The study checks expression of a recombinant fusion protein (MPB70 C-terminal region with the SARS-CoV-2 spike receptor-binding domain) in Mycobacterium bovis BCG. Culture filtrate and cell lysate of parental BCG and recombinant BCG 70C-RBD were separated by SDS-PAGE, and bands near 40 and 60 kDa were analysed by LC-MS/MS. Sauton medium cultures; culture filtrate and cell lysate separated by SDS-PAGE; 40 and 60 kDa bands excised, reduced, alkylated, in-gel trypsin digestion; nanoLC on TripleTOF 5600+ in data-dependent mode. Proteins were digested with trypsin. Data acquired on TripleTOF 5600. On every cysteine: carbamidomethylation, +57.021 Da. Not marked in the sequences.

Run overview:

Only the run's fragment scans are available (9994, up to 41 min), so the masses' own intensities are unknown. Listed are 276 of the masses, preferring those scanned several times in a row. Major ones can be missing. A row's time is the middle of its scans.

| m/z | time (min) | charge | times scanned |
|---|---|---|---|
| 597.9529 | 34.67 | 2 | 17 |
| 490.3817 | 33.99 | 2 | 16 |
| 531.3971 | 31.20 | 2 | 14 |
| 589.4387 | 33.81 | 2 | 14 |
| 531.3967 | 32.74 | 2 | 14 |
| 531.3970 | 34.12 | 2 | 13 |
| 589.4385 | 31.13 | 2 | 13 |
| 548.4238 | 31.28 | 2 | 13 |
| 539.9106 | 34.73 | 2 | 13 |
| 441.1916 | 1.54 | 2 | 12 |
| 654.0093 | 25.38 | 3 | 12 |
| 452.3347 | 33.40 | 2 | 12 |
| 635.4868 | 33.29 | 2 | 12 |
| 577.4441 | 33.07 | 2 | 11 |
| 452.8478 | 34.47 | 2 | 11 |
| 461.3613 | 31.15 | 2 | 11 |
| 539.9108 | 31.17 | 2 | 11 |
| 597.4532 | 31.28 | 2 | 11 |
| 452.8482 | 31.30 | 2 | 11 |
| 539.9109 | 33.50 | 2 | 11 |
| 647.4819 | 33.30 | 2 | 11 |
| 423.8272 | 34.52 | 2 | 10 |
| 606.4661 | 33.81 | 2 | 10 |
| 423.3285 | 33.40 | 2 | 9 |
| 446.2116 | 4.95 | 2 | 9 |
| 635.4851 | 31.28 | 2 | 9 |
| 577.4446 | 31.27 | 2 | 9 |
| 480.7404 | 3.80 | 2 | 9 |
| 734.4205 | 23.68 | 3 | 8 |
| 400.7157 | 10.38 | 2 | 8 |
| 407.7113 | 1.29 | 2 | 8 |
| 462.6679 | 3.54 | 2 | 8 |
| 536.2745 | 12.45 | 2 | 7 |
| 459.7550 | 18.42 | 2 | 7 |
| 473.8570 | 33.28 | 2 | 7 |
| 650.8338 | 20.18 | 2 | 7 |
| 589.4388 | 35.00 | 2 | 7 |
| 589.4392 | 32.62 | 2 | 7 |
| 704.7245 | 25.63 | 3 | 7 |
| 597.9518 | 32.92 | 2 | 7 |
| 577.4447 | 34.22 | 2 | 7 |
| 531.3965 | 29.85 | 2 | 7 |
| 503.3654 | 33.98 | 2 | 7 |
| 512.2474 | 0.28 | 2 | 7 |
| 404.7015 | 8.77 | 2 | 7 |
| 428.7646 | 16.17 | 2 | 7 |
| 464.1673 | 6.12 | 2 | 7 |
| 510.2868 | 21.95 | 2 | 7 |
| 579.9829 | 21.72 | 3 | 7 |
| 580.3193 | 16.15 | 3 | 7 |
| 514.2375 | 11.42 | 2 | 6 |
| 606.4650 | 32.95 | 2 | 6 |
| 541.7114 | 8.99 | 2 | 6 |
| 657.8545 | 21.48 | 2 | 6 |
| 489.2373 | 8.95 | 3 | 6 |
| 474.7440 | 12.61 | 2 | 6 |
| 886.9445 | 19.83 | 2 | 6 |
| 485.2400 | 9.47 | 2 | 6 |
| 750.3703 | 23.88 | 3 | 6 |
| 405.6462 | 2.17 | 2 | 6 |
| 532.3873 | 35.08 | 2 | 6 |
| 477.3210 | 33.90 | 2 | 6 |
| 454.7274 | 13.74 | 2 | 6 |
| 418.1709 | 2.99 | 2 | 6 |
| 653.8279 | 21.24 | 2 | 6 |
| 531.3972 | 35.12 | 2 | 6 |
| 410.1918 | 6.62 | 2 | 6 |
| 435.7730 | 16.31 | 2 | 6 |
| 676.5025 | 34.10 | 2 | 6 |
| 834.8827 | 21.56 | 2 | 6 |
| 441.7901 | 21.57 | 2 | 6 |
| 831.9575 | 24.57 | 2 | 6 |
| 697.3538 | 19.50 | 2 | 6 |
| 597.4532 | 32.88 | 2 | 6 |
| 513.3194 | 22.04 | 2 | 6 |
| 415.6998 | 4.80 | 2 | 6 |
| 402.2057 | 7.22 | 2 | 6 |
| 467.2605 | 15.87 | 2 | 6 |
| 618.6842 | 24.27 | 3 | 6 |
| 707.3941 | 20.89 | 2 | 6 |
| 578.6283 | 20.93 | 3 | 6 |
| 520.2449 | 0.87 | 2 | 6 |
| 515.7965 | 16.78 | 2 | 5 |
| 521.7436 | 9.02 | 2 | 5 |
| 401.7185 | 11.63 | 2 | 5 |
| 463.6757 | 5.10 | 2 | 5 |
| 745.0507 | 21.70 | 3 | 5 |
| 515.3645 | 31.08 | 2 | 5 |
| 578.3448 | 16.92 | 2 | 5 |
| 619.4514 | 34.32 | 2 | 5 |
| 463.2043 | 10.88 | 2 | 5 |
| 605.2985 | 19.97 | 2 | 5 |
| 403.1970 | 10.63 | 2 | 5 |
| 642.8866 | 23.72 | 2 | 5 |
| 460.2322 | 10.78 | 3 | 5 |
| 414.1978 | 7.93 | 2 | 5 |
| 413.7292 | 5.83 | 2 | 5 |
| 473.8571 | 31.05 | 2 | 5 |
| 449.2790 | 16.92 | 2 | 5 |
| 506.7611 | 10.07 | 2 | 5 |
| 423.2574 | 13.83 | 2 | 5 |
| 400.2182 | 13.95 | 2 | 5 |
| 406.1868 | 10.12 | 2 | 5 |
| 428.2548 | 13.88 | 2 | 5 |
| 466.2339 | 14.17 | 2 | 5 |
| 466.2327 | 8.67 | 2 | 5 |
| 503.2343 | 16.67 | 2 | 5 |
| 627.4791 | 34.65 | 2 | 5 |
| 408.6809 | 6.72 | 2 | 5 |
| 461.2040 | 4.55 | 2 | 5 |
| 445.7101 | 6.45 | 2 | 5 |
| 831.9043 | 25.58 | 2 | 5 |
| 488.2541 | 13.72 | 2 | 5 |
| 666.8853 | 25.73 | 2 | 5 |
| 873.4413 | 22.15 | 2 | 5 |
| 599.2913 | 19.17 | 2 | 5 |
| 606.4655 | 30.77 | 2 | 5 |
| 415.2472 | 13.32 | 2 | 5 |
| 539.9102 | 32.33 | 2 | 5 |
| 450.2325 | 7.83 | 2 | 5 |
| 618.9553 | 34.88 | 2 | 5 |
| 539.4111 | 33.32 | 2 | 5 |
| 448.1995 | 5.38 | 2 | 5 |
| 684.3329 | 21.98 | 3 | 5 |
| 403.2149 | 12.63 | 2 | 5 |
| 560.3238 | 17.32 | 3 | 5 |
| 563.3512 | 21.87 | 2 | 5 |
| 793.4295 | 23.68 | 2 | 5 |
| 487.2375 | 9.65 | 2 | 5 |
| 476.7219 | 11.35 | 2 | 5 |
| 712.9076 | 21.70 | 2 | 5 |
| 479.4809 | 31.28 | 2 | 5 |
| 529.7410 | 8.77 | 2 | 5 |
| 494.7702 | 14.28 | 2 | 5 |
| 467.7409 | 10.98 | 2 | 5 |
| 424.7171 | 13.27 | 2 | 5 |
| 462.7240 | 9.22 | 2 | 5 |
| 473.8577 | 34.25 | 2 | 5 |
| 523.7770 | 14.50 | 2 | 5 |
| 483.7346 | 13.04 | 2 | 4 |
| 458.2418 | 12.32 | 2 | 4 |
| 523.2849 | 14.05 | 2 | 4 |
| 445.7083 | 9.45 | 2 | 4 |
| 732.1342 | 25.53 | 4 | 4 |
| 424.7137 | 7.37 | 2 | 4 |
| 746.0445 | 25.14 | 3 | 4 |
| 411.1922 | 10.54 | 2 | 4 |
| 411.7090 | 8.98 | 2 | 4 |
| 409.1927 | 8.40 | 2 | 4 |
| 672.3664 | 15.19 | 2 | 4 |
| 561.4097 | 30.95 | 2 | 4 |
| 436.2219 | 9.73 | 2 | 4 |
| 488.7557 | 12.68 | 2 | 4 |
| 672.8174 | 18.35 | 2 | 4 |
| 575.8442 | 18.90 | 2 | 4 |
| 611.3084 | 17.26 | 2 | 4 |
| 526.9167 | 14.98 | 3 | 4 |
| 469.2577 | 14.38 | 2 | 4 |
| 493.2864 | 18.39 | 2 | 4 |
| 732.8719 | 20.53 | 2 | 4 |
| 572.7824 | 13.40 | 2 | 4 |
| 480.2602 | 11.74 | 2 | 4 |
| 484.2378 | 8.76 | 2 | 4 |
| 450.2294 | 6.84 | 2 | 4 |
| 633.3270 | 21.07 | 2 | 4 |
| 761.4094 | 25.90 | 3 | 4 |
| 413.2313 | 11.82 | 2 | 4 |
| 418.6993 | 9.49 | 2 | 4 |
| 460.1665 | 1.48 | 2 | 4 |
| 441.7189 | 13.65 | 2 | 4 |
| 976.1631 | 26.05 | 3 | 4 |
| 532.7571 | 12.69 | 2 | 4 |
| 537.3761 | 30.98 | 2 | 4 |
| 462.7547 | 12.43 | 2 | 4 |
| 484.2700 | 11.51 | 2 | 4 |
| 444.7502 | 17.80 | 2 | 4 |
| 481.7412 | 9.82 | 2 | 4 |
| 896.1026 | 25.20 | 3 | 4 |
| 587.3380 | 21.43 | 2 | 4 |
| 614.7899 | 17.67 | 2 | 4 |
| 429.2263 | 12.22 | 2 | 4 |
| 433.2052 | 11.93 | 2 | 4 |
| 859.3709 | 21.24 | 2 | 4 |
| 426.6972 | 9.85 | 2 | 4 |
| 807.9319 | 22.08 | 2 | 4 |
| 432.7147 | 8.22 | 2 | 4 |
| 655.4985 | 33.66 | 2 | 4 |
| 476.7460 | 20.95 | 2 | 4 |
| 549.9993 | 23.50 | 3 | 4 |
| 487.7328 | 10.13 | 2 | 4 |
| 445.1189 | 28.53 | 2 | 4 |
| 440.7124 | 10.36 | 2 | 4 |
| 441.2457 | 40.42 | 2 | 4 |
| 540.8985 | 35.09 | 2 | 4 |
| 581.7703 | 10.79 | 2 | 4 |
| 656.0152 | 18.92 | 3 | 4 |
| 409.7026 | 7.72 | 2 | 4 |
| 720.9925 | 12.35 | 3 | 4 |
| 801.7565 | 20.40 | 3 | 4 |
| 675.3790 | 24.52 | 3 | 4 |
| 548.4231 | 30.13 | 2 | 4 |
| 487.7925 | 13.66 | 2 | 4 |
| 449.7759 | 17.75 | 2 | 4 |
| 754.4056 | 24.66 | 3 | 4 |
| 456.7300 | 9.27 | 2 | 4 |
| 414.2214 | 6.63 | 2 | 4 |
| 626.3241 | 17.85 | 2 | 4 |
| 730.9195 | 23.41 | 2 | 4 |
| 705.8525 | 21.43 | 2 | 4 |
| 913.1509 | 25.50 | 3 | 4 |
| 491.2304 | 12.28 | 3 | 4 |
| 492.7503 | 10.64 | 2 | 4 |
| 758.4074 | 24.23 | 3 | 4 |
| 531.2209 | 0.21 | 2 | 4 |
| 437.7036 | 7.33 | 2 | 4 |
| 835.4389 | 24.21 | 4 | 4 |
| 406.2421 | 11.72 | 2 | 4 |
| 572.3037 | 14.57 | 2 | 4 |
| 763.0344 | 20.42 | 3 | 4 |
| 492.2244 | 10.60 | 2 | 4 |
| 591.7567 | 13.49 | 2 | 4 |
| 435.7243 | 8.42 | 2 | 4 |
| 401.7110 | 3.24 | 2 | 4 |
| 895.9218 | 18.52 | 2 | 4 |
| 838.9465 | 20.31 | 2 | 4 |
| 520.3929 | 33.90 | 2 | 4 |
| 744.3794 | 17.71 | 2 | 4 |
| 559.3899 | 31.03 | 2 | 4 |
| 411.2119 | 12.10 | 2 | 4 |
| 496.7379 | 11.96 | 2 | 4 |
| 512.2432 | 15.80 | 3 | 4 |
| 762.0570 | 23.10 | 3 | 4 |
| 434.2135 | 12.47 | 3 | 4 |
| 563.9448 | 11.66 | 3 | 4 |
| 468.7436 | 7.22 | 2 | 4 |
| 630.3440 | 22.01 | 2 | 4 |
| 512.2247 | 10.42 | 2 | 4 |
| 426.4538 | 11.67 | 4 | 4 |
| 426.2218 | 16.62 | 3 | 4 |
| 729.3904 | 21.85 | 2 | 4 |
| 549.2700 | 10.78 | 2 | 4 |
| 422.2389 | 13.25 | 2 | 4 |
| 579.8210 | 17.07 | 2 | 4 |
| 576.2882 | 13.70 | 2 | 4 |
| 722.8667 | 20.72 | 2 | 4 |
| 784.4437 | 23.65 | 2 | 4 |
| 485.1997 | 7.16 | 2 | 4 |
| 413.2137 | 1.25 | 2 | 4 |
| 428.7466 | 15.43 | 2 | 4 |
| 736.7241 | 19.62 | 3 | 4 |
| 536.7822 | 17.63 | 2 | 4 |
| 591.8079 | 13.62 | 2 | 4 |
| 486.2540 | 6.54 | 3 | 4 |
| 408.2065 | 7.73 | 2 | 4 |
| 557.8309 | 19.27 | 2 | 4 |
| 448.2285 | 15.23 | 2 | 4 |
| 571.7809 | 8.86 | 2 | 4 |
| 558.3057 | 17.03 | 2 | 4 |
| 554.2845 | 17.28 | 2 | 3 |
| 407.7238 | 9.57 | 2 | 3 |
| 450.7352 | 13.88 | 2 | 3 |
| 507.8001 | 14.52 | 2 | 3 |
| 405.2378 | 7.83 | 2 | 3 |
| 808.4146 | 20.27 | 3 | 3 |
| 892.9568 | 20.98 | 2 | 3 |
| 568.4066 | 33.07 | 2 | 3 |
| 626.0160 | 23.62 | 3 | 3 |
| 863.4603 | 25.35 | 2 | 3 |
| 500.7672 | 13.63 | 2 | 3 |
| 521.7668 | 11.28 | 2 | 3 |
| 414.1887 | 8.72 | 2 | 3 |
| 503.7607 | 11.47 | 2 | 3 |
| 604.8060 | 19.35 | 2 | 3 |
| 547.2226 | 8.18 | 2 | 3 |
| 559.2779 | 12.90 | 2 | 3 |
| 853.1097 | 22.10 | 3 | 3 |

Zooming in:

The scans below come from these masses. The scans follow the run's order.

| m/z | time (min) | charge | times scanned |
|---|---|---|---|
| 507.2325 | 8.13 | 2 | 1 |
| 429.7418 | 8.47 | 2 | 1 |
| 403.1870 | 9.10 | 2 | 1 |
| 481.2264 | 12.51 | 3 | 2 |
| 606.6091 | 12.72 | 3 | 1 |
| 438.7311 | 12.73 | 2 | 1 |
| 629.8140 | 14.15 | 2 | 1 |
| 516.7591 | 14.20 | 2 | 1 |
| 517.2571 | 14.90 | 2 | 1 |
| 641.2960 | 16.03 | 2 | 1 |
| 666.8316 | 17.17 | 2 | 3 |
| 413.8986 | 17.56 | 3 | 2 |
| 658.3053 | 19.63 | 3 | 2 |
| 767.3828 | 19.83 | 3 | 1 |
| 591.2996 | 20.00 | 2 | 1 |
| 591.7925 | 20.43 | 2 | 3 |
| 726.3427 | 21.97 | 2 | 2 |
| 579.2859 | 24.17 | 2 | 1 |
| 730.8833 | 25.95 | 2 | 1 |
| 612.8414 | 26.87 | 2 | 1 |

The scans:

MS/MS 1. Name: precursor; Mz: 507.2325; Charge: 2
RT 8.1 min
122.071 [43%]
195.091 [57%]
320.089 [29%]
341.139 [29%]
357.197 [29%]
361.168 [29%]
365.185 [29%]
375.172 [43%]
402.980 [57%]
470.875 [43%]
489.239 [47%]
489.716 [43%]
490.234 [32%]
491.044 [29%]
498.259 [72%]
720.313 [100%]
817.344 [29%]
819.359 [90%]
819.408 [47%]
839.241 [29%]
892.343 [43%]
Peptide matches:
  GHVATEEDR (more likely than not)
Fragment ions: 720.313 [y6]; 819.408 [y7]; 195.091 [b2]; 365.185 [b4]

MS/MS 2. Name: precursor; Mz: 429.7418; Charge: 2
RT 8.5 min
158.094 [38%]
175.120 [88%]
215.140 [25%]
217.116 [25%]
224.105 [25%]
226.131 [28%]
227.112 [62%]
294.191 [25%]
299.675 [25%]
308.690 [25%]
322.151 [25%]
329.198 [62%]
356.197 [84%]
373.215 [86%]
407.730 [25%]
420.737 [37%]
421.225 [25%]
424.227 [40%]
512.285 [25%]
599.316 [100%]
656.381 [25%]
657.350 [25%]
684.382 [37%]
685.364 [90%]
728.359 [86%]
Peptide matches: no confident match

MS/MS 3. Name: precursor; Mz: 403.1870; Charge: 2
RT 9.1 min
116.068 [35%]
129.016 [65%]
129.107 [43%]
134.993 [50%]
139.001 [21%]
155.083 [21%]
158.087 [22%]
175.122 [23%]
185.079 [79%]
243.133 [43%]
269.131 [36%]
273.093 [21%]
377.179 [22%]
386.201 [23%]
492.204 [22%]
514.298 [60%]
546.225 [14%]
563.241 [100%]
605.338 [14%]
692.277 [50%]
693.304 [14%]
Peptide matches:
  IEADSDR (almost certain)
Fragment ions: 175.122 [y1]; 377.179 [y3]; 492.204 [y4]; 563.241 [y5]; 692.277 [y6]; 243.133 [b2]; 546.225 [y5-NH3]

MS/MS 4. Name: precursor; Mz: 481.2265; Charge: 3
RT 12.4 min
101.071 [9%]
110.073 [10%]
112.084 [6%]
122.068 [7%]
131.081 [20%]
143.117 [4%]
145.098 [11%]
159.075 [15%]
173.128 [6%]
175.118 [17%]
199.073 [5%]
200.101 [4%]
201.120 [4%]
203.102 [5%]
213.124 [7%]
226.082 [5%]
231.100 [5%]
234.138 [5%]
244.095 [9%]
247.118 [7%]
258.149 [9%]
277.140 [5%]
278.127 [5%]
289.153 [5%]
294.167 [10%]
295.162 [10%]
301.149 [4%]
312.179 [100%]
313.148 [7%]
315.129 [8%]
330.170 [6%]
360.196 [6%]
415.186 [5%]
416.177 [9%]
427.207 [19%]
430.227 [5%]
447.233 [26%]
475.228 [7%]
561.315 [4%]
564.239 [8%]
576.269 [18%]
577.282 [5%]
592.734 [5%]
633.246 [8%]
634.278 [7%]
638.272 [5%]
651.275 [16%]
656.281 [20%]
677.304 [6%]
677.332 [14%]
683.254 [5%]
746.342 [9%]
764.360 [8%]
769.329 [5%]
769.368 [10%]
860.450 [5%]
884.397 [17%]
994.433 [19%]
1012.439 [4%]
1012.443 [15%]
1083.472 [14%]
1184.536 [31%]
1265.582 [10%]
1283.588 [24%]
Peptide matches:
  SAVTAQDINDN[+0.9840]HR (almost certain)
Fragment ions: 175.118 [y1]; 312.179 [y2]; 427.207 [y3]; 656.281 [y5]; 769.368 [y6]; 884.397 [y7]; 1012.443 [y8]; 1083.472 [y9]; 1184.536 [y10]; 1283.588 [y11]; 159.075 [b2]; 258.149 [b3]; 430.227 [b5]; 634.278 [b12++]; 294.167 [y2-H2O]; 295.162 [y2-NH3]; 638.272 [y5-H2O]; 994.433 [y8-H2O]; 1265.582 [y11-H2O]; 131.081 [a2]; 475.228 [precursor-H2O+++]; 173.128 [int VT-CO]; 200.101 [int AQ]; 201.120 [int VT]; 244.095 [int QD]; 301.149 [int TAQ]; 315.129 [int AQD]; 416.177 [int TAQD]; 101.071 [imm. Q]; 110.073 [imm. H]; 112.084 [imm. R-NH3]

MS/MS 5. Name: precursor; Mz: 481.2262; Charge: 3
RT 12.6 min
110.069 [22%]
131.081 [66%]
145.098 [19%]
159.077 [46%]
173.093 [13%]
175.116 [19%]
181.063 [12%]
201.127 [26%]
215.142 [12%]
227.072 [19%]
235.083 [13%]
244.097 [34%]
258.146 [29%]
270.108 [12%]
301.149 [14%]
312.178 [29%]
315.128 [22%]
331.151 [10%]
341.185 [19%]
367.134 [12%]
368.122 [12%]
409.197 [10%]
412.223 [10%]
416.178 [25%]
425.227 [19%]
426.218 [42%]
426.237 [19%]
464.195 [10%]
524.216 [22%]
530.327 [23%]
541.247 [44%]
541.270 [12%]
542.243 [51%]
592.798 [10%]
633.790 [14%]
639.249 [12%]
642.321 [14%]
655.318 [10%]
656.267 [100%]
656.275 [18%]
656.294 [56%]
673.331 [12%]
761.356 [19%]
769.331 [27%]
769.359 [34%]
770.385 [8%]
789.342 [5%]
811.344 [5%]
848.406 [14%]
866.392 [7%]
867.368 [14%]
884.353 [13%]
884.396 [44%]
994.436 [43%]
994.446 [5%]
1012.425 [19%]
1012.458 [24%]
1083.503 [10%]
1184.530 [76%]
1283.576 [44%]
The same precursor as scan 4 and at about the same time. A modification may sit on another residue here, which would move the fragments between the two sites. The peaks in common include that scan's y1, y2, y5, y6, y7, y8, y10 and y11.
Peptide matches:
  SAVTAQDIN[+0.9840]DNHR (almost certain)
Fragment ions: 175.116 [y1]; 312.178 [y2]; 426.218 [y3]; 541.247 [y4]; 656.275 [y5]; 769.359 [y6]; 884.396 [y7]; 1012.458 [y8]; 1083.503 [y9]; 542.243 [y9++]; 1184.530 [y10]; 1283.576 [y11]; 642.321 [y11++]; 159.077 [b2]; 258.146 [b3]; 673.331 [b7]; 409.197 [y3-NH3]; 524.216 [y4-NH3]; 639.249 [y5-NH3]; 866.392 [y7-H2O]; 867.368 [y7-NH3]; 994.436 [y8-H2O]; 633.790 [y11-NH3++]; 341.185 [b4-H2O]; 412.223 [b5-H2O]; 541.270 [b6-NH3]; 655.318 [b7-H2O]; 656.294 [b7-NH3]; 131.081 [a2]; 145.098 [int TA-CO]; 173.093 [int TA]; 201.127 [int VT]; 244.097 [int QD]; 301.149 [int TAQ]; 315.128 [int AQD]; 367.134 [int DNH]; 416.178 [int TAQD]; 110.069 [imm. H]

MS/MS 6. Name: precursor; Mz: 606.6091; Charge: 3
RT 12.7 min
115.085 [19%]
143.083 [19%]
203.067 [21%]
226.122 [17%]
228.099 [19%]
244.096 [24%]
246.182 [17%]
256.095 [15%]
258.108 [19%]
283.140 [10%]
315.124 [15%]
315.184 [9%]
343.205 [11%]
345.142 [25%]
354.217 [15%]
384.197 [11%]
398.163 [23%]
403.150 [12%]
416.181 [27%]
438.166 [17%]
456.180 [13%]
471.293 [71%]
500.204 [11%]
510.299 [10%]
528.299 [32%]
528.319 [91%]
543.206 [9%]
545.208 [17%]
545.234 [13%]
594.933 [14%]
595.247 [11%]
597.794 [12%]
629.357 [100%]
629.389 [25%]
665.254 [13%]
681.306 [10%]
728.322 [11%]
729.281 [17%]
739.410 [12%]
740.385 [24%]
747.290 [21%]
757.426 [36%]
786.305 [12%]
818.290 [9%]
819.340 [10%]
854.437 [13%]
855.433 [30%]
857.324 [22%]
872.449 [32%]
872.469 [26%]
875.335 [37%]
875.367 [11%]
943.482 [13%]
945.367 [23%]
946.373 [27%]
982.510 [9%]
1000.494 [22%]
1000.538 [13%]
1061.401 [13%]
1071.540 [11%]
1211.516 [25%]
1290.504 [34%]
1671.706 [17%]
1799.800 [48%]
Peptide matches:
  AADSAESDAGADQTGPQVK (almost certain)
Fragment ions: 246.182 [y2]; 471.293 [y4]; 528.319 [y5]; 629.357 [y6]; 315.184 [y6++]; 757.426 [y7]; 872.449 [y8]; 943.482 [y9]; 1000.494 [y10]; 1071.540 [y11]; 143.083 [b2]; 258.108 [b3]; 345.142 [b4]; 416.181 [b5]; 545.208 [b6]; 747.290 [b8]; 875.335 [b10]; 946.373 [b11]; 1061.401 [b12]; 1290.504 [b14]; 1671.706 [b18]; 739.410 [y7-H2O]; 740.385 [y7-NH3]; 854.437 [y8-H2O]; 855.433 [y8-NH3]; 982.510 [y10-H2O]; 728.322 [y15-H2O++]; 398.163 [b5-H2O]; 729.281 [b8-H2O]; 857.324 [b10-H2O]; 115.085 [a2]; 203.067 [int DS]; 226.122 [int PQ]; 244.096 [int DQ]; 283.140 [int GPQ]; 315.124 [int ADQ]; 403.150 [int DSAE]

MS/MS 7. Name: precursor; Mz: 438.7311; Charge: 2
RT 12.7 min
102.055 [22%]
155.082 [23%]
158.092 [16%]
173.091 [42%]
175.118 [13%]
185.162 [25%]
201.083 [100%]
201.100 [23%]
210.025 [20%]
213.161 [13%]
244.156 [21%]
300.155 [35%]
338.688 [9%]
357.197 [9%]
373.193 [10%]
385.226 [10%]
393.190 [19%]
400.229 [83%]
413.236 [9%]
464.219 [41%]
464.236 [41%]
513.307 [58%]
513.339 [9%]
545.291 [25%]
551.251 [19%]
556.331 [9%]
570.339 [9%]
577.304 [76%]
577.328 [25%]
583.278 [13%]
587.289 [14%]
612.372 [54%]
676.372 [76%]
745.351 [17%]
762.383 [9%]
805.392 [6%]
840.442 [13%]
Peptide matches:
  AEVLAAM[+15.9949]R (almost certain)
Fragment ions: 175.118 [y1]; 393.190 [y3]; 464.236 [y4]; 577.304 [y5]; 676.372 [y6]; 338.688 [y6++]; 805.392 [y7]; 201.083 [b2]; 300.155 [b3]; 413.236 [b4]; 158.092 [y1-NH3]; 400.229 [y4-CH4SO]; 513.307 [y5-CH4SO]; 612.372 [y6-CH4SO]; 173.091 [a2]; 185.162 [int VL-CO]; 213.161 [int VL]; 102.055 [imm. E]

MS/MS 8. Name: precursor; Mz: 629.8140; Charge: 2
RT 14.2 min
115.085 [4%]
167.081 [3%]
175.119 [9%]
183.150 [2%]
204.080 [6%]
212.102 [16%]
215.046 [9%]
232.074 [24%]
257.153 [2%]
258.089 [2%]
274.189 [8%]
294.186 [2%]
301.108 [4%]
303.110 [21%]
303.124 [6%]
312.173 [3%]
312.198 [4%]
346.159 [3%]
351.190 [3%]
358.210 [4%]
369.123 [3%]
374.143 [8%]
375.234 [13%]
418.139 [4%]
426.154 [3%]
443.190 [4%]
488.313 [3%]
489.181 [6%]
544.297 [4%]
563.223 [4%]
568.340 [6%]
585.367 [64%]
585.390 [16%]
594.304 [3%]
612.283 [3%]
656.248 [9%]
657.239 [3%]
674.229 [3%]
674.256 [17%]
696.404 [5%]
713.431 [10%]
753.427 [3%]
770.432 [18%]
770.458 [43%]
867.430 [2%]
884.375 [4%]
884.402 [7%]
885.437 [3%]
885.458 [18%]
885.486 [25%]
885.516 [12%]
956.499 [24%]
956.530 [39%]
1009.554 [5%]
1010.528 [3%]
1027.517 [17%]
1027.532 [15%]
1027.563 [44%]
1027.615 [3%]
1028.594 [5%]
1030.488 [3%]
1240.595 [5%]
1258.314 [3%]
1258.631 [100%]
Peptide matches:
  ACAADGQPITVR (almost certain)
Fragment ions: 175.119 [y1]; 274.189 [y2]; 375.234 [y3]; 488.313 [y4]; 585.367 [y5]; 713.431 [y6]; 770.458 [y7]; 885.486 [y8]; 956.530 [y9]; 1027.563 [y10]; 594.304 [y11++]; 232.074 [b2]; 303.110 [b3]; 374.143 [b4]; 489.181 [b5]; 674.256 [b7]; 884.402 [b9]; 257.153 [y2-NH3]; 358.210 [y3-NH3]; 568.340 [y5-NH3]; 696.404 [y6-NH3]; 753.427 [y7-NH3]; 1009.554 [y10-H2O]; 1010.528 [y10-NH3]; 656.248 [b7-H2O]; 657.239 [b7-NH3]; 204.080 [a2]; 346.159 [a4]; 1258.631 [precursor]; 418.139 [int CAAD]

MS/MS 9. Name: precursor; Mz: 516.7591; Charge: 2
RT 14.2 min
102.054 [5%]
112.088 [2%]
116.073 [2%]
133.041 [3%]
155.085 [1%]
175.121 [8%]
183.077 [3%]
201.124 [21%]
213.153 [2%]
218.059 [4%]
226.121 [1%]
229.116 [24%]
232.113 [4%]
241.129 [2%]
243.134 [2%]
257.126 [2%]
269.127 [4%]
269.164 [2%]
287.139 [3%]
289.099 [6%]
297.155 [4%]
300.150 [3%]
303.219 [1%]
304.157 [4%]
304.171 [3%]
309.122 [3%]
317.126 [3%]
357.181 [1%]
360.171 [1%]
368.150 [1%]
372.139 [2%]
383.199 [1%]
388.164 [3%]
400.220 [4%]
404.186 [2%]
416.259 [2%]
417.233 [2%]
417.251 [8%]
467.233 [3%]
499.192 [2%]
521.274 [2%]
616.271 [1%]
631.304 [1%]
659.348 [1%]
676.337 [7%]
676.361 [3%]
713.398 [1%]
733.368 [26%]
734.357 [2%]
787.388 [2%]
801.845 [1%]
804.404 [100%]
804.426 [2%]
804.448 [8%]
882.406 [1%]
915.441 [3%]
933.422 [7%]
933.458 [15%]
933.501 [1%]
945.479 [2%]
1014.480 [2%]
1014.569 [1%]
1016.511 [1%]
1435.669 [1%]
Peptide matches:
  VEAGCVIER (almost certain)
Fragment ions: 175.121 [y1]; 304.157 [y2]; 417.251 [y3]; 676.337 [y5]; 733.368 [y6]; 804.404 [y7]; 933.458 [y8]; 467.233 [y8++]; 229.116 [b2]; 300.150 [b3]; 357.181 [b4]; 616.271 [b6]; 287.139 [y2-NH3]; 400.220 [y3-NH3]; 787.388 [y7-NH3]; 915.441 [y8-H2O]; 499.192 [b5-H2O]; 201.124 [a2]; 218.059 [int GC]; 243.134 [int IE]; 289.099 [int AGC]; 317.126 [int GCV]; 388.164 [int AGCV]; 102.054 [imm. E]; 112.088 [imm. R-NH3]; 133.041 [imm. C(cam)]

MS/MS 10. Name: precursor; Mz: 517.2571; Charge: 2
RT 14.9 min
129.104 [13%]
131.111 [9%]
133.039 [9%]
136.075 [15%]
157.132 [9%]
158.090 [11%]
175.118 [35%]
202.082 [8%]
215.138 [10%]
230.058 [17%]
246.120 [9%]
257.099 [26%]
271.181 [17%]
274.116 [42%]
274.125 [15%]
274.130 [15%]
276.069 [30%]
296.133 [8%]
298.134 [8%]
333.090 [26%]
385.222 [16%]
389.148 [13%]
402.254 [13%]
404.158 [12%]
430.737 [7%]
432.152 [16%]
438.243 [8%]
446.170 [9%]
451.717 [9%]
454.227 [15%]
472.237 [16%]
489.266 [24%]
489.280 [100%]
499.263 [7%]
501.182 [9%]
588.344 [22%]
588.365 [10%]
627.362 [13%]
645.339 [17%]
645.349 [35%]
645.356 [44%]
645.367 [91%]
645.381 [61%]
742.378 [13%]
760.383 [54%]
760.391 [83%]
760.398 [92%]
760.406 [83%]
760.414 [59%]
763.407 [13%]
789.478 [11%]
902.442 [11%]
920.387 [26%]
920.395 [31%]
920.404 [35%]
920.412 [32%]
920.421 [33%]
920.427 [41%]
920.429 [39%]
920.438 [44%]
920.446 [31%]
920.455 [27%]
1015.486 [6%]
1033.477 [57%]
Peptide matches:
  ICDGVSNLR (almost certain)
Fragment ions: 175.118 [y1]; 402.254 [y3]; 489.280 [y4]; 588.344 [y5]; 645.367 [y6]; 760.398 [y7]; 920.427 [y8]; 274.125 [b2]; 389.148 [b3]; 446.170 [b4]; 158.090 [y1-NH3]; 271.181 [y2-NH3]; 385.222 [y3-NH3]; 627.362 [y6-H2O]; 742.378 [y7-H2O]; 451.717 [y8-H2O++]; 246.120 [a2]; 333.090 [int CDG]; 432.152 [int CDGV]

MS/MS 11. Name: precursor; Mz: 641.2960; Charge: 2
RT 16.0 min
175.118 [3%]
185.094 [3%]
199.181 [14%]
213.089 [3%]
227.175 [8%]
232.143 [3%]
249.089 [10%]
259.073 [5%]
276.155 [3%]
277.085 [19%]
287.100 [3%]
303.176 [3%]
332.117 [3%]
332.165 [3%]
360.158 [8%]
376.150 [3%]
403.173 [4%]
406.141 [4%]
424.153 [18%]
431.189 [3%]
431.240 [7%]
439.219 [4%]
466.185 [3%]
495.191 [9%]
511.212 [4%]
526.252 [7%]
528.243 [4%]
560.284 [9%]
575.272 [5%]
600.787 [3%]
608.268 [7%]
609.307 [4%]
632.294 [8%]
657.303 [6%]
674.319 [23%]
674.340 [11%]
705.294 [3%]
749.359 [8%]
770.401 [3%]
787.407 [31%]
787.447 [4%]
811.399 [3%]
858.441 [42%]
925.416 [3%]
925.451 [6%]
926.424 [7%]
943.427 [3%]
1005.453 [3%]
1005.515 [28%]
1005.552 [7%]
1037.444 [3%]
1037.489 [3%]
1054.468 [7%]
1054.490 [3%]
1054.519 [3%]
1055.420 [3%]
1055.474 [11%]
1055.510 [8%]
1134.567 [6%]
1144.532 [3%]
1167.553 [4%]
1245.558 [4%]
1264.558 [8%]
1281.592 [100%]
Peptide matches:
  M[+15.9949]EFALNEQQR (almost certain)
Fragment ions: 175.118 [y1]; 303.176 [y2]; 431.240 [y3]; 560.284 [y4]; 674.319 [y5]; 787.407 [y6]; 858.441 [y7]; 1005.515 [y8]; 1134.567 [y9]; 277.085 [b2]; 424.153 [b3]; 495.191 [b4]; 608.268 [b5]; 657.303 [y5-NH3]; 213.089 [b2-CH4SO]; 259.073 [b2-H2O]; 360.158 [b3-CH4SO]; 406.141 [b3-H2O]; 431.189 [b4-CH4SO]; 705.294 [b6-NH3]; 249.089 [a2]; 609.307 [precursor-CH4SO++]; 632.294 [precursor-H2O++]; 1281.592 [precursor]

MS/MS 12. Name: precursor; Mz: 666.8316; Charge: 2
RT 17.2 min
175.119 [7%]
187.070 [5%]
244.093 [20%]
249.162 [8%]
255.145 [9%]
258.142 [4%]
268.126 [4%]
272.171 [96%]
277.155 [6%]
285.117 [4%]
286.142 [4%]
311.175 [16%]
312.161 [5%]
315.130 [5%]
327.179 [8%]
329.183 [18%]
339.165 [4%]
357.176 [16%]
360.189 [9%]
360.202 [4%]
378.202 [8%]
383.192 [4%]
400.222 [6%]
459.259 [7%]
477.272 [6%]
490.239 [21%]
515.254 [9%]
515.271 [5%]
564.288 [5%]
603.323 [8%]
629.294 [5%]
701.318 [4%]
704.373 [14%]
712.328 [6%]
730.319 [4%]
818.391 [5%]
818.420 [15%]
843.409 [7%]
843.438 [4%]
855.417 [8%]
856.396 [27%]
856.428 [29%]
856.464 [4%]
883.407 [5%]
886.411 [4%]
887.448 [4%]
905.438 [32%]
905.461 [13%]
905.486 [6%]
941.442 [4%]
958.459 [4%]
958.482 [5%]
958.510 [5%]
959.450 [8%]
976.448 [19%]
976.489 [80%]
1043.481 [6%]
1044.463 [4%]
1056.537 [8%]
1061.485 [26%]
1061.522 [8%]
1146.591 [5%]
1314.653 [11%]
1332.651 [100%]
Peptide matches:
  ADGIASNTLW[+31.9898]PR (highly likely)
Fragment ions: 175.119 [y1]; 272.171 [y2]; 490.239 [y3]; 603.323 [y4]; 704.373 [y5]; 818.420 [y6]; 905.438 [y7]; 976.489 [y8]; 1146.591 [y10]; 187.070 [b2]; 244.093 [b3]; 357.176 [b4]; 515.254 [b6]; 629.294 [b7]; 730.319 [b8]; 843.409 [b9]; 1061.485 [b10]; 255.145 [y2-NH3]; 887.448 [y7-H2O]; 958.482 [y8-H2O]; 959.450 [y8-NH3]; 339.165 [b4-H2O]; 712.328 [b8-H2O]; 1043.481 [b10-H2O]; 1044.463 [b10-NH3]; 329.183 [a4]; 1332.651 [precursor]; 286.142 [int DGI]

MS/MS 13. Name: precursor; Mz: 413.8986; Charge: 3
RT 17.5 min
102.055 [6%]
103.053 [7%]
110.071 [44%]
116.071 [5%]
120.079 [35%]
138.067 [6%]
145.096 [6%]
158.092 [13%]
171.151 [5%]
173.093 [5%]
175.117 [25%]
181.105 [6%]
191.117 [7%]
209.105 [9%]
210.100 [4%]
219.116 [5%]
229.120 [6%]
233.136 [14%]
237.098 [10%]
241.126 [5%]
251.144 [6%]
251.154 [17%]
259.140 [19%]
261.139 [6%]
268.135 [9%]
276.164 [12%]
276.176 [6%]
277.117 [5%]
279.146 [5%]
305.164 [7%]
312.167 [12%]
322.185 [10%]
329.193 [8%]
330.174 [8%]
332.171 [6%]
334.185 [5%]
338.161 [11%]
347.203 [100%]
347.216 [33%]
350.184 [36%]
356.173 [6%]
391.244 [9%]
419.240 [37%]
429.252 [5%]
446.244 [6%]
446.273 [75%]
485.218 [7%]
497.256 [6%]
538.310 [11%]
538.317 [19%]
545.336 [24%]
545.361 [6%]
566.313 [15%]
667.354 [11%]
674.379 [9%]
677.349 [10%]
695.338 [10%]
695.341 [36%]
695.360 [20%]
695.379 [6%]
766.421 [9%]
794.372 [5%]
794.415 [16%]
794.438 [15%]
Peptide matches:
  PLHAFEVVATR (almost certain)
Fragment ions: 175.117 [y1]; 276.164 [y2]; 347.203 [y3]; 446.273 [y4]; 545.336 [y5]; 674.379 [y6]; 419.240 [b4]; 566.313 [b5]; 695.360 [b6]; 794.415 [b7]; 158.092 [y1-NH3]; 259.140 [y2-NH3]; 329.193 [y3-H2O]; 330.174 [y3-NH3]; 429.252 [y4-NH3]; 677.349 [b6-H2O]; 391.244 [a4]; 538.310 [a5]; 667.354 [a6]; 766.421 [a7]; 145.096 [int AT-CO]; 173.093 [int AT]; 181.105 [int HA-CO]; 191.117 [int AF-CO]; 209.105 [int HA]; 219.116 [int AF]; 229.120 [int EV]; 277.117 [int FE]; 322.185 [int LHA]; 356.173 [int HAF]; 485.218 [int HAFE]; 102.055 [imm. E]; 110.071 [imm. H]; 120.079 [imm. F]

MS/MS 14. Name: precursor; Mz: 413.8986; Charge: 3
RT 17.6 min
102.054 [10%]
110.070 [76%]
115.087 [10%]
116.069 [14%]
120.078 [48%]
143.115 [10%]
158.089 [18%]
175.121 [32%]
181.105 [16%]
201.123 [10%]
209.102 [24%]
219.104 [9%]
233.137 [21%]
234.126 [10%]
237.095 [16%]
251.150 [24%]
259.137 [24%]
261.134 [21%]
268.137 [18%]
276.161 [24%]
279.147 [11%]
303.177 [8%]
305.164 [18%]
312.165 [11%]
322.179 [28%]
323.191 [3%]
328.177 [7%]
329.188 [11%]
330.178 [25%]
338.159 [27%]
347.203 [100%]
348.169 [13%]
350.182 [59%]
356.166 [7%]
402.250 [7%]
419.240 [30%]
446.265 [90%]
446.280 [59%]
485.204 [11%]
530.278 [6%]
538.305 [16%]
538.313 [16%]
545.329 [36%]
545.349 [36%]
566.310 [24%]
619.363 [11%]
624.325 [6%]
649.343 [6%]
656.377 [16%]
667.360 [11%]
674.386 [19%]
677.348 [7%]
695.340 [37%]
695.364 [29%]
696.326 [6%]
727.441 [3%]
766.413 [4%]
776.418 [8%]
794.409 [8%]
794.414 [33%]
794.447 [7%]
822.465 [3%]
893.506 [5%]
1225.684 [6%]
Same precursor as scan 13 and at about the same time. The peaks in common include that scan's b5, b7, y1, y2, y3, y4, y5 and y6.
Peptide matches:
  PLHAFEVVATR (almost certain)
Fragment ions: 175.121 [y1]; 276.161 [y2]; 347.203 [y3]; 446.265 [y4]; 545.349 [y5]; 674.386 [y6]; 419.240 [b4]; 566.310 [b5]; 695.340 [b6]; 348.169 [b6++]; 794.414 [b7]; 893.506 [b8]; 158.089 [y1-NH3]; 259.137 [y2-NH3]; 329.188 [y3-H2O]; 330.178 [y3-NH3]; 656.377 [y6-H2O]; 201.123 [b4-H2O++]; 677.348 [b6-H2O]; 776.418 [b7-H2O]; 538.313 [a5]; 667.360 [a6]; 766.413 [a7]; 181.105 [int HA-CO]; 209.102 [int HA]; 251.150 [int LH]; 356.166 [int HAF]; 102.054 [imm. E]; 110.070 [imm. H]; 120.078 [imm. F]

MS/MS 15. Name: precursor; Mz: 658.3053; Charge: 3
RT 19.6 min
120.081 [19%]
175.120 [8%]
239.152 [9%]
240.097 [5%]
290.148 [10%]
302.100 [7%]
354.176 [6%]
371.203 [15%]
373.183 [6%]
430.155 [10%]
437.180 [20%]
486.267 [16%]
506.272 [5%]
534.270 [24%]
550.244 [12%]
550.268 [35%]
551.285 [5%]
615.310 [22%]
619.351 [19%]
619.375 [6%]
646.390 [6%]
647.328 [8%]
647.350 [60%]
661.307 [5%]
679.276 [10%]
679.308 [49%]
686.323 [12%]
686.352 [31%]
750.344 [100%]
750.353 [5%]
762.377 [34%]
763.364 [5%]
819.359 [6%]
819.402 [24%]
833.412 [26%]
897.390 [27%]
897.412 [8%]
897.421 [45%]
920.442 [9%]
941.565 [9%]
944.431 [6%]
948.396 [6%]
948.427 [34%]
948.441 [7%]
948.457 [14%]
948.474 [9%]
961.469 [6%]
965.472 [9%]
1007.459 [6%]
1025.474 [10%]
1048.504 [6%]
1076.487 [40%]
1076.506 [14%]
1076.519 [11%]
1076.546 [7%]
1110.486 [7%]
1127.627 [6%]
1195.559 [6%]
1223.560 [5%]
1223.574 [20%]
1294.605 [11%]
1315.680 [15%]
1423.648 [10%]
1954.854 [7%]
Peptide matches:
  VRDYIN[+0.9840]GEQFAELM[+15.9949]DR (almost certain)
Fragment ions: 175.120 [y1]; 290.148 [y2]; 437.180 [y3]; 550.268 [y4]; 679.308 [y5]; 750.344 [y6]; 897.412 [y7]; 1025.474 [y8]; 371.203 [b3]; 534.270 [b4]; 647.350 [b5]; 762.377 [b6]; 819.402 [b7]; 948.441 [b8]; 1076.506 [b9]; 1223.574 [b10]; 1294.605 [b11]; 1423.648 [b12]; 486.267 [y4-CH4SO]; 615.310 [y5-CH4SO]; 661.307 [y5-H2O]; 686.352 [y6-CH4SO]; 833.412 [y7-CH4SO]; 961.469 [y8-CH4SO]; 1007.459 [y8-H2O]; 239.152 [b2-NH3]; 120.081 [b2-NH3++]; 354.176 [b3-NH3]; 373.183 [b6-NH3++]; 506.272 [a4]; 619.351 [a5]; 920.442 [a8]; 1048.504 [a9]; 1195.559 [a10]; 302.100 [int N[+0.9840]GE]; 430.155 [int N[+0.9840]GEQ]

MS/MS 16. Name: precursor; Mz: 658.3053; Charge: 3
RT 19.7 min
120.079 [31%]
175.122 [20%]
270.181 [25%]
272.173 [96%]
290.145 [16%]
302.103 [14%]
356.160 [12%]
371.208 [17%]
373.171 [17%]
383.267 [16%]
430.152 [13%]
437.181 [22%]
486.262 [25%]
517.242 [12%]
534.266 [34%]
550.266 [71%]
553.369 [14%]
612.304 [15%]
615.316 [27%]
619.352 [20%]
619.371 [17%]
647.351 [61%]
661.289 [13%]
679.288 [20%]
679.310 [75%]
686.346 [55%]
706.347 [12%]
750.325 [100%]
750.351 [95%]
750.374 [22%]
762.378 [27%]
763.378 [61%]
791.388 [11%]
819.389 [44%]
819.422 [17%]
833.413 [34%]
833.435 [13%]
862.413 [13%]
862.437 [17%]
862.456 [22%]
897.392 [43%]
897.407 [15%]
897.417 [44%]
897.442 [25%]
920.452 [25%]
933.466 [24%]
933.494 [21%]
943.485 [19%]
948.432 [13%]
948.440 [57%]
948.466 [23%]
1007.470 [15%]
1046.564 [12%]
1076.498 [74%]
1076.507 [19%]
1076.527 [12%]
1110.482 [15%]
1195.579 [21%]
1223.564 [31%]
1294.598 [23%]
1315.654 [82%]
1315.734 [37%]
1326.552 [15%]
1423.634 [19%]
Same precursor as scan 15 and at about the same time. Shared peaks include scan 15's b12, y1, y2, y3, y4, y5, y6 and y7.
Peptide matches:
  VRDYIN[+0.9840]GEQFAELM[+15.9949]DR (almost certain)
Fragment ions: 175.122 [y1]; 290.145 [y2]; 437.181 [y3]; 550.266 [y4]; 679.310 [y5]; 750.351 [y6]; 897.417 [y7]; 1326.552 [y11]; 371.208 [b3]; 534.266 [b4]; 647.351 [b5]; 762.378 [b6]; 819.389 [b7]; 948.440 [b8]; 1076.498 [b9]; 1223.564 [b10]; 1294.598 [b11]; 1423.634 [b12]; 486.262 [y4-CH4SO]; 615.316 [y5-CH4SO]; 661.289 [y5-H2O]; 686.346 [y6-CH4SO]; 833.413 [y7-CH4SO]; 1007.470 [y8-H2O]; 120.079 [b2-NH3++]; 517.242 [b4-NH3]; 373.171 [b6-NH3++]; 619.352 [a5]; 920.452 [a8]; 1195.579 [a10]; 302.103 [int N[+0.9840]GE]; 430.152 [int N[+0.9840]GEQ]

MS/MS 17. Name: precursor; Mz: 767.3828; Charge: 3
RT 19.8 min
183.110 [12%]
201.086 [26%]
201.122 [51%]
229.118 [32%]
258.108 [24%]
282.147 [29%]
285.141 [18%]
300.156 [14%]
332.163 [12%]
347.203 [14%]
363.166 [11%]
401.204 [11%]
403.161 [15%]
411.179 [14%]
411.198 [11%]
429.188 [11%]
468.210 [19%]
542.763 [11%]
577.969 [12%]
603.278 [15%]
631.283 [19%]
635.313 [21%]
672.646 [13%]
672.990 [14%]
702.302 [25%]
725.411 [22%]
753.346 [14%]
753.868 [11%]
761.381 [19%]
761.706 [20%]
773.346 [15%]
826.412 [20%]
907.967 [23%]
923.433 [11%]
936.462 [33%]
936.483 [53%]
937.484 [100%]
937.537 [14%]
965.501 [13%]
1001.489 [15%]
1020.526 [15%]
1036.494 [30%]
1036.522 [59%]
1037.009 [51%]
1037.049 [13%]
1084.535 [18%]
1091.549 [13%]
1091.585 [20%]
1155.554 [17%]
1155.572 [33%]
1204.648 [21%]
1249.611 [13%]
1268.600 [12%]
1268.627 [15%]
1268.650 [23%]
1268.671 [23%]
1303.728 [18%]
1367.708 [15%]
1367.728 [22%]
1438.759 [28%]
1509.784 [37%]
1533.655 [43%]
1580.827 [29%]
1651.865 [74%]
Peptide matches:
  EVAEGYAAAAVLAM[+15.9949]PDQHLATR (almost certain)
Fragment ions: 347.203 [y3]; 725.411 [y6]; 937.484 [y8]; 1084.535 [y9]; 542.763 [y9++]; 1155.554 [y10]; 1268.650 [y11]; 1367.708 [y12]; 1438.759 [y13]; 1509.784 [y14]; 1580.827 [y15]; 1651.865 [y16]; 907.967 [y17++]; 936.483 [y18++]; 1036.522 [y20++]; 229.118 [b2]; 300.156 [b3]; 429.188 [b4]; 1020.526 [y9-CH4SO]; 1091.549 [y10-CH4SO]; 1204.648 [y11-CH4SO]; 1303.728 [y12-CH4SO]; 282.147 [b3-H2O]; 411.179 [b4-H2O]; 468.210 [b5-H2O]; 631.283 [b6-H2O]; 702.302 [b7-H2O]; 773.346 [b8-H2O]; 201.122 [a2]; 401.204 [a4]; 761.381 [precursor-H2O+++]; 761.706 [precursor-NH3+++]; 201.086 [int AE]; 258.108 [int AEG]; 332.163 [int LAM[+15.9949]]; 363.166 [int GYAA]; 1037.009 [y20++ M+1]

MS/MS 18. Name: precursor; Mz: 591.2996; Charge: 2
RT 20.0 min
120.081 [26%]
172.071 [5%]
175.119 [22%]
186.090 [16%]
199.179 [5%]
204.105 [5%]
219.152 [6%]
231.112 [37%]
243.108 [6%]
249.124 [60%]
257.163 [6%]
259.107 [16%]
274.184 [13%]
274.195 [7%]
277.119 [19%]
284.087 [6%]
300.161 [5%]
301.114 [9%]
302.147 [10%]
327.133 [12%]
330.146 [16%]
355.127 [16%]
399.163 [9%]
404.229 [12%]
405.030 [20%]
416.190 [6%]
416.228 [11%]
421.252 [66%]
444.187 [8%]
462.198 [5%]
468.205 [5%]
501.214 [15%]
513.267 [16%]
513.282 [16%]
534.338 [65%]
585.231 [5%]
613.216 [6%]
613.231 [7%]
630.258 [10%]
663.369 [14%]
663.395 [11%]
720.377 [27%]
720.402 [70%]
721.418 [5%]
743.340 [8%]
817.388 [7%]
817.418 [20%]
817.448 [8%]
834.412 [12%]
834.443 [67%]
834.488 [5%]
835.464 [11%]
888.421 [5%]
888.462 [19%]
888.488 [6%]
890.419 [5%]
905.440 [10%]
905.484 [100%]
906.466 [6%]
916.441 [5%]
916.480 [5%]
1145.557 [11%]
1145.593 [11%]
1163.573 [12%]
Peptide matches:
  EFANGEIFVR (almost certain)
Fragment ions: 175.119 [y1]; 274.184 [y2]; 421.252 [y3]; 534.338 [y4]; 720.402 [y6]; 834.443 [y7]; 905.484 [y8]; 277.119 [b2]; 462.198 [b4]; 257.163 [y2-NH3]; 404.229 [y3-NH3]; 817.418 [y7-NH3]; 888.462 [y8-NH3]; 259.107 [b2-H2O]; 330.146 [b3-H2O]; 444.187 [b4-H2O]; 501.214 [b5-H2O]; 630.258 [b6-H2O]; 743.340 [b7-H2O]; 249.124 [a2]; 172.071 [int NG]; 186.090 [int AN]; 243.108 [int ANG]; 301.114 [int NGE]; 120.081 [imm. F]

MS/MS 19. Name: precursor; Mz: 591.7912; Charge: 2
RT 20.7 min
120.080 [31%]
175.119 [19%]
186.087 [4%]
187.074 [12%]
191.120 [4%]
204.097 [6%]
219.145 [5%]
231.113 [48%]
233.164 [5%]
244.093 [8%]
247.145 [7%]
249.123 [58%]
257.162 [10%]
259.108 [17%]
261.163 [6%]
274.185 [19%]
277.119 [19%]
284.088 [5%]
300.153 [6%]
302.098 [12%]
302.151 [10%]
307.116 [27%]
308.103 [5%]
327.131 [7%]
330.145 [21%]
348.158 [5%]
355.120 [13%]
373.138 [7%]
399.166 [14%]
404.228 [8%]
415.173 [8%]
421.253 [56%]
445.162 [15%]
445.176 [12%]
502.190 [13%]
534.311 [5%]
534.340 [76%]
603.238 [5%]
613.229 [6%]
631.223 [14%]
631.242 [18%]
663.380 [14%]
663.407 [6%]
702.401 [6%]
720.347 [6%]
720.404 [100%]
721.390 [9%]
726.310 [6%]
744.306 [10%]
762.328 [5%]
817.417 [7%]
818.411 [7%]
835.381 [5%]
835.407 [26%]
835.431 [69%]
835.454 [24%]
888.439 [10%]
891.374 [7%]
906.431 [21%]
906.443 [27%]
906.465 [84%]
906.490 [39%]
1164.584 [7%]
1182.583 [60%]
Compared with scan 18, the neutral mass is about 0.98 Da heavier. Recurring here: that scan's b2, y1, y2, y3, y4 and y6. Moved by the same mass: scan 18's y7 to 835.431, y8 to 906.465.
Peptide matches:
  EFAN[+0.9840]GEIFVR (almost certain)
Fragment ions: 175.119 [y1]; 274.185 [y2]; 421.253 [y3]; 534.340 [y4]; 663.380 [y5]; 720.404 [y6]; 835.431 [y7]; 906.465 [y8]; 277.119 [b2]; 348.158 [b3]; 762.328 [b7]; 257.162 [y2-NH3]; 404.228 [y3-NH3]; 702.401 [y6-H2O]; 817.417 [y7-H2O]; 818.411 [y7-NH3]; 888.439 [y8-H2O]; 259.108 [b2-H2O]; 330.145 [b3-H2O]; 445.176 [b4-H2O]; 502.190 [b5-H2O]; 631.242 [b6-H2O]; 744.306 [b7-H2O]; 891.374 [b8-H2O]; 249.123 [a2]; 1182.583 [precursor]; 187.074 [int AN[+0.9840]]; 219.145 [int FV-CO]; 233.164 [int IF-CO]; 244.093 [int AN[+0.9840]G]; 247.145 [int FV]; 261.163 [int IF]; 284.088 [int N[+0.9840]GE-H2O]; 300.153 [int GEI]; 302.098 [int N[+0.9840]GE]; 373.138 [int AN[+0.9840]GE]; 120.080 [imm. F]

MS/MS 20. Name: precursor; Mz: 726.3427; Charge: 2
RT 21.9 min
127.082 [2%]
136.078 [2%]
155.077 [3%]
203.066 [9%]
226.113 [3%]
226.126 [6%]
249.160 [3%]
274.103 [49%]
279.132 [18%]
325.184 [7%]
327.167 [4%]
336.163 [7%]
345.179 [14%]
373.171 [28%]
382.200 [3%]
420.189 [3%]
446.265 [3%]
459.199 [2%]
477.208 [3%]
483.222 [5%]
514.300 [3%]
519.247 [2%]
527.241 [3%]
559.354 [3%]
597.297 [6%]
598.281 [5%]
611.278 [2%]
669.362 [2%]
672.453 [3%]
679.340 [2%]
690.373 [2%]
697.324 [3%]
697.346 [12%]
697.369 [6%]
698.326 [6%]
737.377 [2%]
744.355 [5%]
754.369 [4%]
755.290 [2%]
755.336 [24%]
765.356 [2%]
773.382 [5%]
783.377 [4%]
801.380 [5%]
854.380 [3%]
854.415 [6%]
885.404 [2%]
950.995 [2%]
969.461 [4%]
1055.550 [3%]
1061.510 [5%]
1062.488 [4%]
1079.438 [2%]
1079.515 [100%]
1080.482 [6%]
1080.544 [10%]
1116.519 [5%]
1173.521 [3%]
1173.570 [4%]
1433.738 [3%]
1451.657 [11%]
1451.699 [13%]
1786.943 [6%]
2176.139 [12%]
Peptide matches:
  SDAVPQVGSQFGPY (almost certain)
Fragment ions: 279.132 [y2]; 336.163 [y3]; 483.222 [y4]; 611.278 [y5]; 698.326 [y6]; 755.336 [y7]; 854.415 [y8]; 1079.515 [y10]; 203.066 [b2]; 274.103 [b3]; 373.171 [b4]; 598.281 [b6]; 697.346 [b7]; 754.369 [b8]; 969.461 [b10]; 1116.519 [b11]; 1173.570 [b12]; 1061.510 [y10-H2O]; 1062.488 [y10-NH3]; 679.340 [b7-H2O]; 345.179 [a4]; 669.362 [a7]; 325.184 [int VPQ]; 420.189 [int GSQF]; 597.297 [int PQVGSQ]; 136.078 [imm. Y]

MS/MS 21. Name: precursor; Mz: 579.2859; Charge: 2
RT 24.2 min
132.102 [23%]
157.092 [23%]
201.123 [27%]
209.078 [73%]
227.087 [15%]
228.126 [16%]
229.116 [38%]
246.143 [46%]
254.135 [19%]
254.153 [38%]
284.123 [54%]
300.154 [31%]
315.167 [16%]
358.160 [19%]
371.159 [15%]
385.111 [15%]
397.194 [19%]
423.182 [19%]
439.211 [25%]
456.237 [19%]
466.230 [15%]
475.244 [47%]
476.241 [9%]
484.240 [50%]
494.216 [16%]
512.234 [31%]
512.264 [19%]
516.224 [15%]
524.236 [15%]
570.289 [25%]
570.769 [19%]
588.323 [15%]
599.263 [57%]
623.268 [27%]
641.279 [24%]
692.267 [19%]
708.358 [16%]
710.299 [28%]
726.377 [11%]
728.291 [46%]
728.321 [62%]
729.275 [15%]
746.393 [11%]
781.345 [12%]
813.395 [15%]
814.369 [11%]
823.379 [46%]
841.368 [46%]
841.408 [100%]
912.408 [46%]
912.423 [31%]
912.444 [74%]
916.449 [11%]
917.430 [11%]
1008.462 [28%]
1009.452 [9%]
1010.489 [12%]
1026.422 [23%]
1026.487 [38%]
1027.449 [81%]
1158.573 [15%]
Peptide matches:
  SPADLDELANL (almost certain)
Fragment ions: 132.102 [y1]; 246.143 [y2]; 371.159 [b4]; 484.240 [b5]; 599.263 [b6]; 728.321 [b7]; 841.408 [b8]; 912.423 [b9]; 1026.487 [b10]; 229.116 [y2-NH3]; 300.154 [y3-NH3]; 466.230 [b5-H2O]; 710.299 [b7-H2O]; 823.379 [b8-H2O]; 1008.462 [b10-H2O]; 1009.452 [b10-NH3]; 157.092 [a2]; 228.126 [a3]; 813.395 [a8]; 570.289 [precursor-H2O++]; 570.769 [precursor-NH3++]; 284.123 [int PAD]; 358.160 [int LDE]; 512.234 [int PADLD]; 641.279 [int PADLDE]

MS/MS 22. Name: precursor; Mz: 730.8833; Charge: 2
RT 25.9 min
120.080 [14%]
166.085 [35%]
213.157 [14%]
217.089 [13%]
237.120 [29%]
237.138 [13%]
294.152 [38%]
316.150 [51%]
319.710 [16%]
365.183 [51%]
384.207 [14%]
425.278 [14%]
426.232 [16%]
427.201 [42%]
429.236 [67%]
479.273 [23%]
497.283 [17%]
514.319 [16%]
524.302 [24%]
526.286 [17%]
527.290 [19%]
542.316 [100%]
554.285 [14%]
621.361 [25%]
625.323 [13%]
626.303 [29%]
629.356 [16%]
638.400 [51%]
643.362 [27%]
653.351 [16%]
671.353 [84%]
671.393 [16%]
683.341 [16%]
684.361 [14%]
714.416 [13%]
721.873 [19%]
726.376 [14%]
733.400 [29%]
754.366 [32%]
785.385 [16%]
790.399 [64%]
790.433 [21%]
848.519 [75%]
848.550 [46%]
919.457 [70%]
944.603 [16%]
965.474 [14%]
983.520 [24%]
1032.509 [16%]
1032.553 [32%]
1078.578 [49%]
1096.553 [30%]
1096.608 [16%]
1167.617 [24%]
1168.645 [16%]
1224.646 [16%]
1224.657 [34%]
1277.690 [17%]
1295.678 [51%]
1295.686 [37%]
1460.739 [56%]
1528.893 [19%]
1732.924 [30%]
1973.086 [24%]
Peptide matches:
  TDVLLEGGPTLAGAF (almost certain)
Fragment ions: 166.085 [y1]; 237.120 [y2]; 294.152 [y3]; 365.183 [y4]; 733.400 [y8]; 790.399 [y9]; 919.457 [y10]; 1032.553 [y11]; 217.089 [b2]; 316.150 [b3]; 429.236 [b4]; 542.316 [b5]; 671.353 [b6]; 785.385 [b8]; 983.520 [b10]; 1096.608 [b11]; 1167.617 [b12]; 1224.646 [b13]; 1295.686 [b14]; 524.302 [b5-H2O]; 653.351 [b6-H2O]; 965.474 [b10-H2O]; 1078.578 [b11-H2O]; 1277.690 [b14-H2O]; 514.319 [a5]; 643.362 [a6]; 721.873 [precursor-H2O++]; 213.157 [int VL]; 120.080 [imm. F]

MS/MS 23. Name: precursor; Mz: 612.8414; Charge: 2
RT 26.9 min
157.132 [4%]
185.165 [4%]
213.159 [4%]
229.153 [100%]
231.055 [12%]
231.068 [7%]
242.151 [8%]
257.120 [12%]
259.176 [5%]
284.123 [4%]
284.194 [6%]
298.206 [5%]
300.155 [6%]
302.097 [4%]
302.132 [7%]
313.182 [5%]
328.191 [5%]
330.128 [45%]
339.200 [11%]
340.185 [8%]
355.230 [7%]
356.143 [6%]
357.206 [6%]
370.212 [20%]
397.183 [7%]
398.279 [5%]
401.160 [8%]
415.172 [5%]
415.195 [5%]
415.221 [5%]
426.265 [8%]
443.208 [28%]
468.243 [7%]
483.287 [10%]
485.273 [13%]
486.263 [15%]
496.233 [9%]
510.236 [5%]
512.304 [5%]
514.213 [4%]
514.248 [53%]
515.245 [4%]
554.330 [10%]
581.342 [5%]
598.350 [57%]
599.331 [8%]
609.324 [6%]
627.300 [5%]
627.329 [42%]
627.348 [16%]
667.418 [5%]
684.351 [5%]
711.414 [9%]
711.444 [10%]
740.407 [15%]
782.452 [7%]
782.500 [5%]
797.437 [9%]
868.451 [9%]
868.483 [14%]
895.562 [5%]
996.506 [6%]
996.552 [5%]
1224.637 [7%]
Peptide matches:
  DDVLAILGAQPL (almost certain)
Fragment ions: 229.153 [y2]; 357.206 [y3]; 485.273 [y5]; 598.350 [y6]; 711.444 [y7]; 782.500 [y8]; 895.562 [y9]; 231.055 [b2]; 330.128 [b3]; 443.208 [b4]; 514.248 [b5]; 627.329 [b6]; 740.407 [b7]; 797.437 [b8]; 868.483 [b9]; 996.552 [b10]; 339.200 [y3-H2O]; 340.185 [y3-NH3]; 468.243 [y5-NH3]; 581.342 [y6-NH3]; 496.233 [b5-H2O]; 609.324 [b6-H2O]; 302.132 [a3]; 415.221 [a4]; 599.331 [a6]; 185.165 [int VL-CO]; 213.159 [int VL]; 242.151 [int LGA]; 257.120 [int GAQ]; 284.194 [int VLA]; 298.206 [int LAI]; 355.230 [int AILG]; 370.212 [int LGAQ]; 515.245 [b5 M+1]

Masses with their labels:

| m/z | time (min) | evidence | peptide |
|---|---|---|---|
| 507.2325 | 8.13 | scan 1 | GHVATEEDR (uncertain) |
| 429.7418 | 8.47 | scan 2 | not assigned |
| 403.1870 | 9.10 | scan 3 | IEADSDR |
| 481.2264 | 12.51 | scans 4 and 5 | SAVTAQDIN[+0.9840]DNHR |
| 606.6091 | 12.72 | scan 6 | AADSAESDAGADQTGPQVK |
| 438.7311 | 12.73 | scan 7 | AEVLAAM[+15.9949]R |
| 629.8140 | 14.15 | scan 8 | ACAADGQPITVR |
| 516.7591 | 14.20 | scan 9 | VEAGCVIER |
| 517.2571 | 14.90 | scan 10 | ICDGVSNLR |
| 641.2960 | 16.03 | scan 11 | M[+15.9949]EFALNEQQR |
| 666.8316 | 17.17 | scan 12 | ADGIASNTLW[+31.9898]PR |
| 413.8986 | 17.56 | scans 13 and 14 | PLHAFEVVATR |
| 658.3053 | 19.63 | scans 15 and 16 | VRDYIN[+0.9840]GEQFAELM[+15.9949]DR |
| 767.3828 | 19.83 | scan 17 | EVAEGYAAAAVLAM[+15.9949]PDQHLATR |
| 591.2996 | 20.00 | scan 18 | EFANGEIFVR |
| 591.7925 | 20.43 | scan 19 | EFAN[+0.9840]GEIFVR |
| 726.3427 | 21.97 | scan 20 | SDAVPQVGSQFGPY |
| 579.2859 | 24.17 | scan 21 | SPADLDELANL |
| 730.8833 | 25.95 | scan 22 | TDVLLEGGPTLAGAF |
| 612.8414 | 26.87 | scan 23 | DDVLAILGAQPL |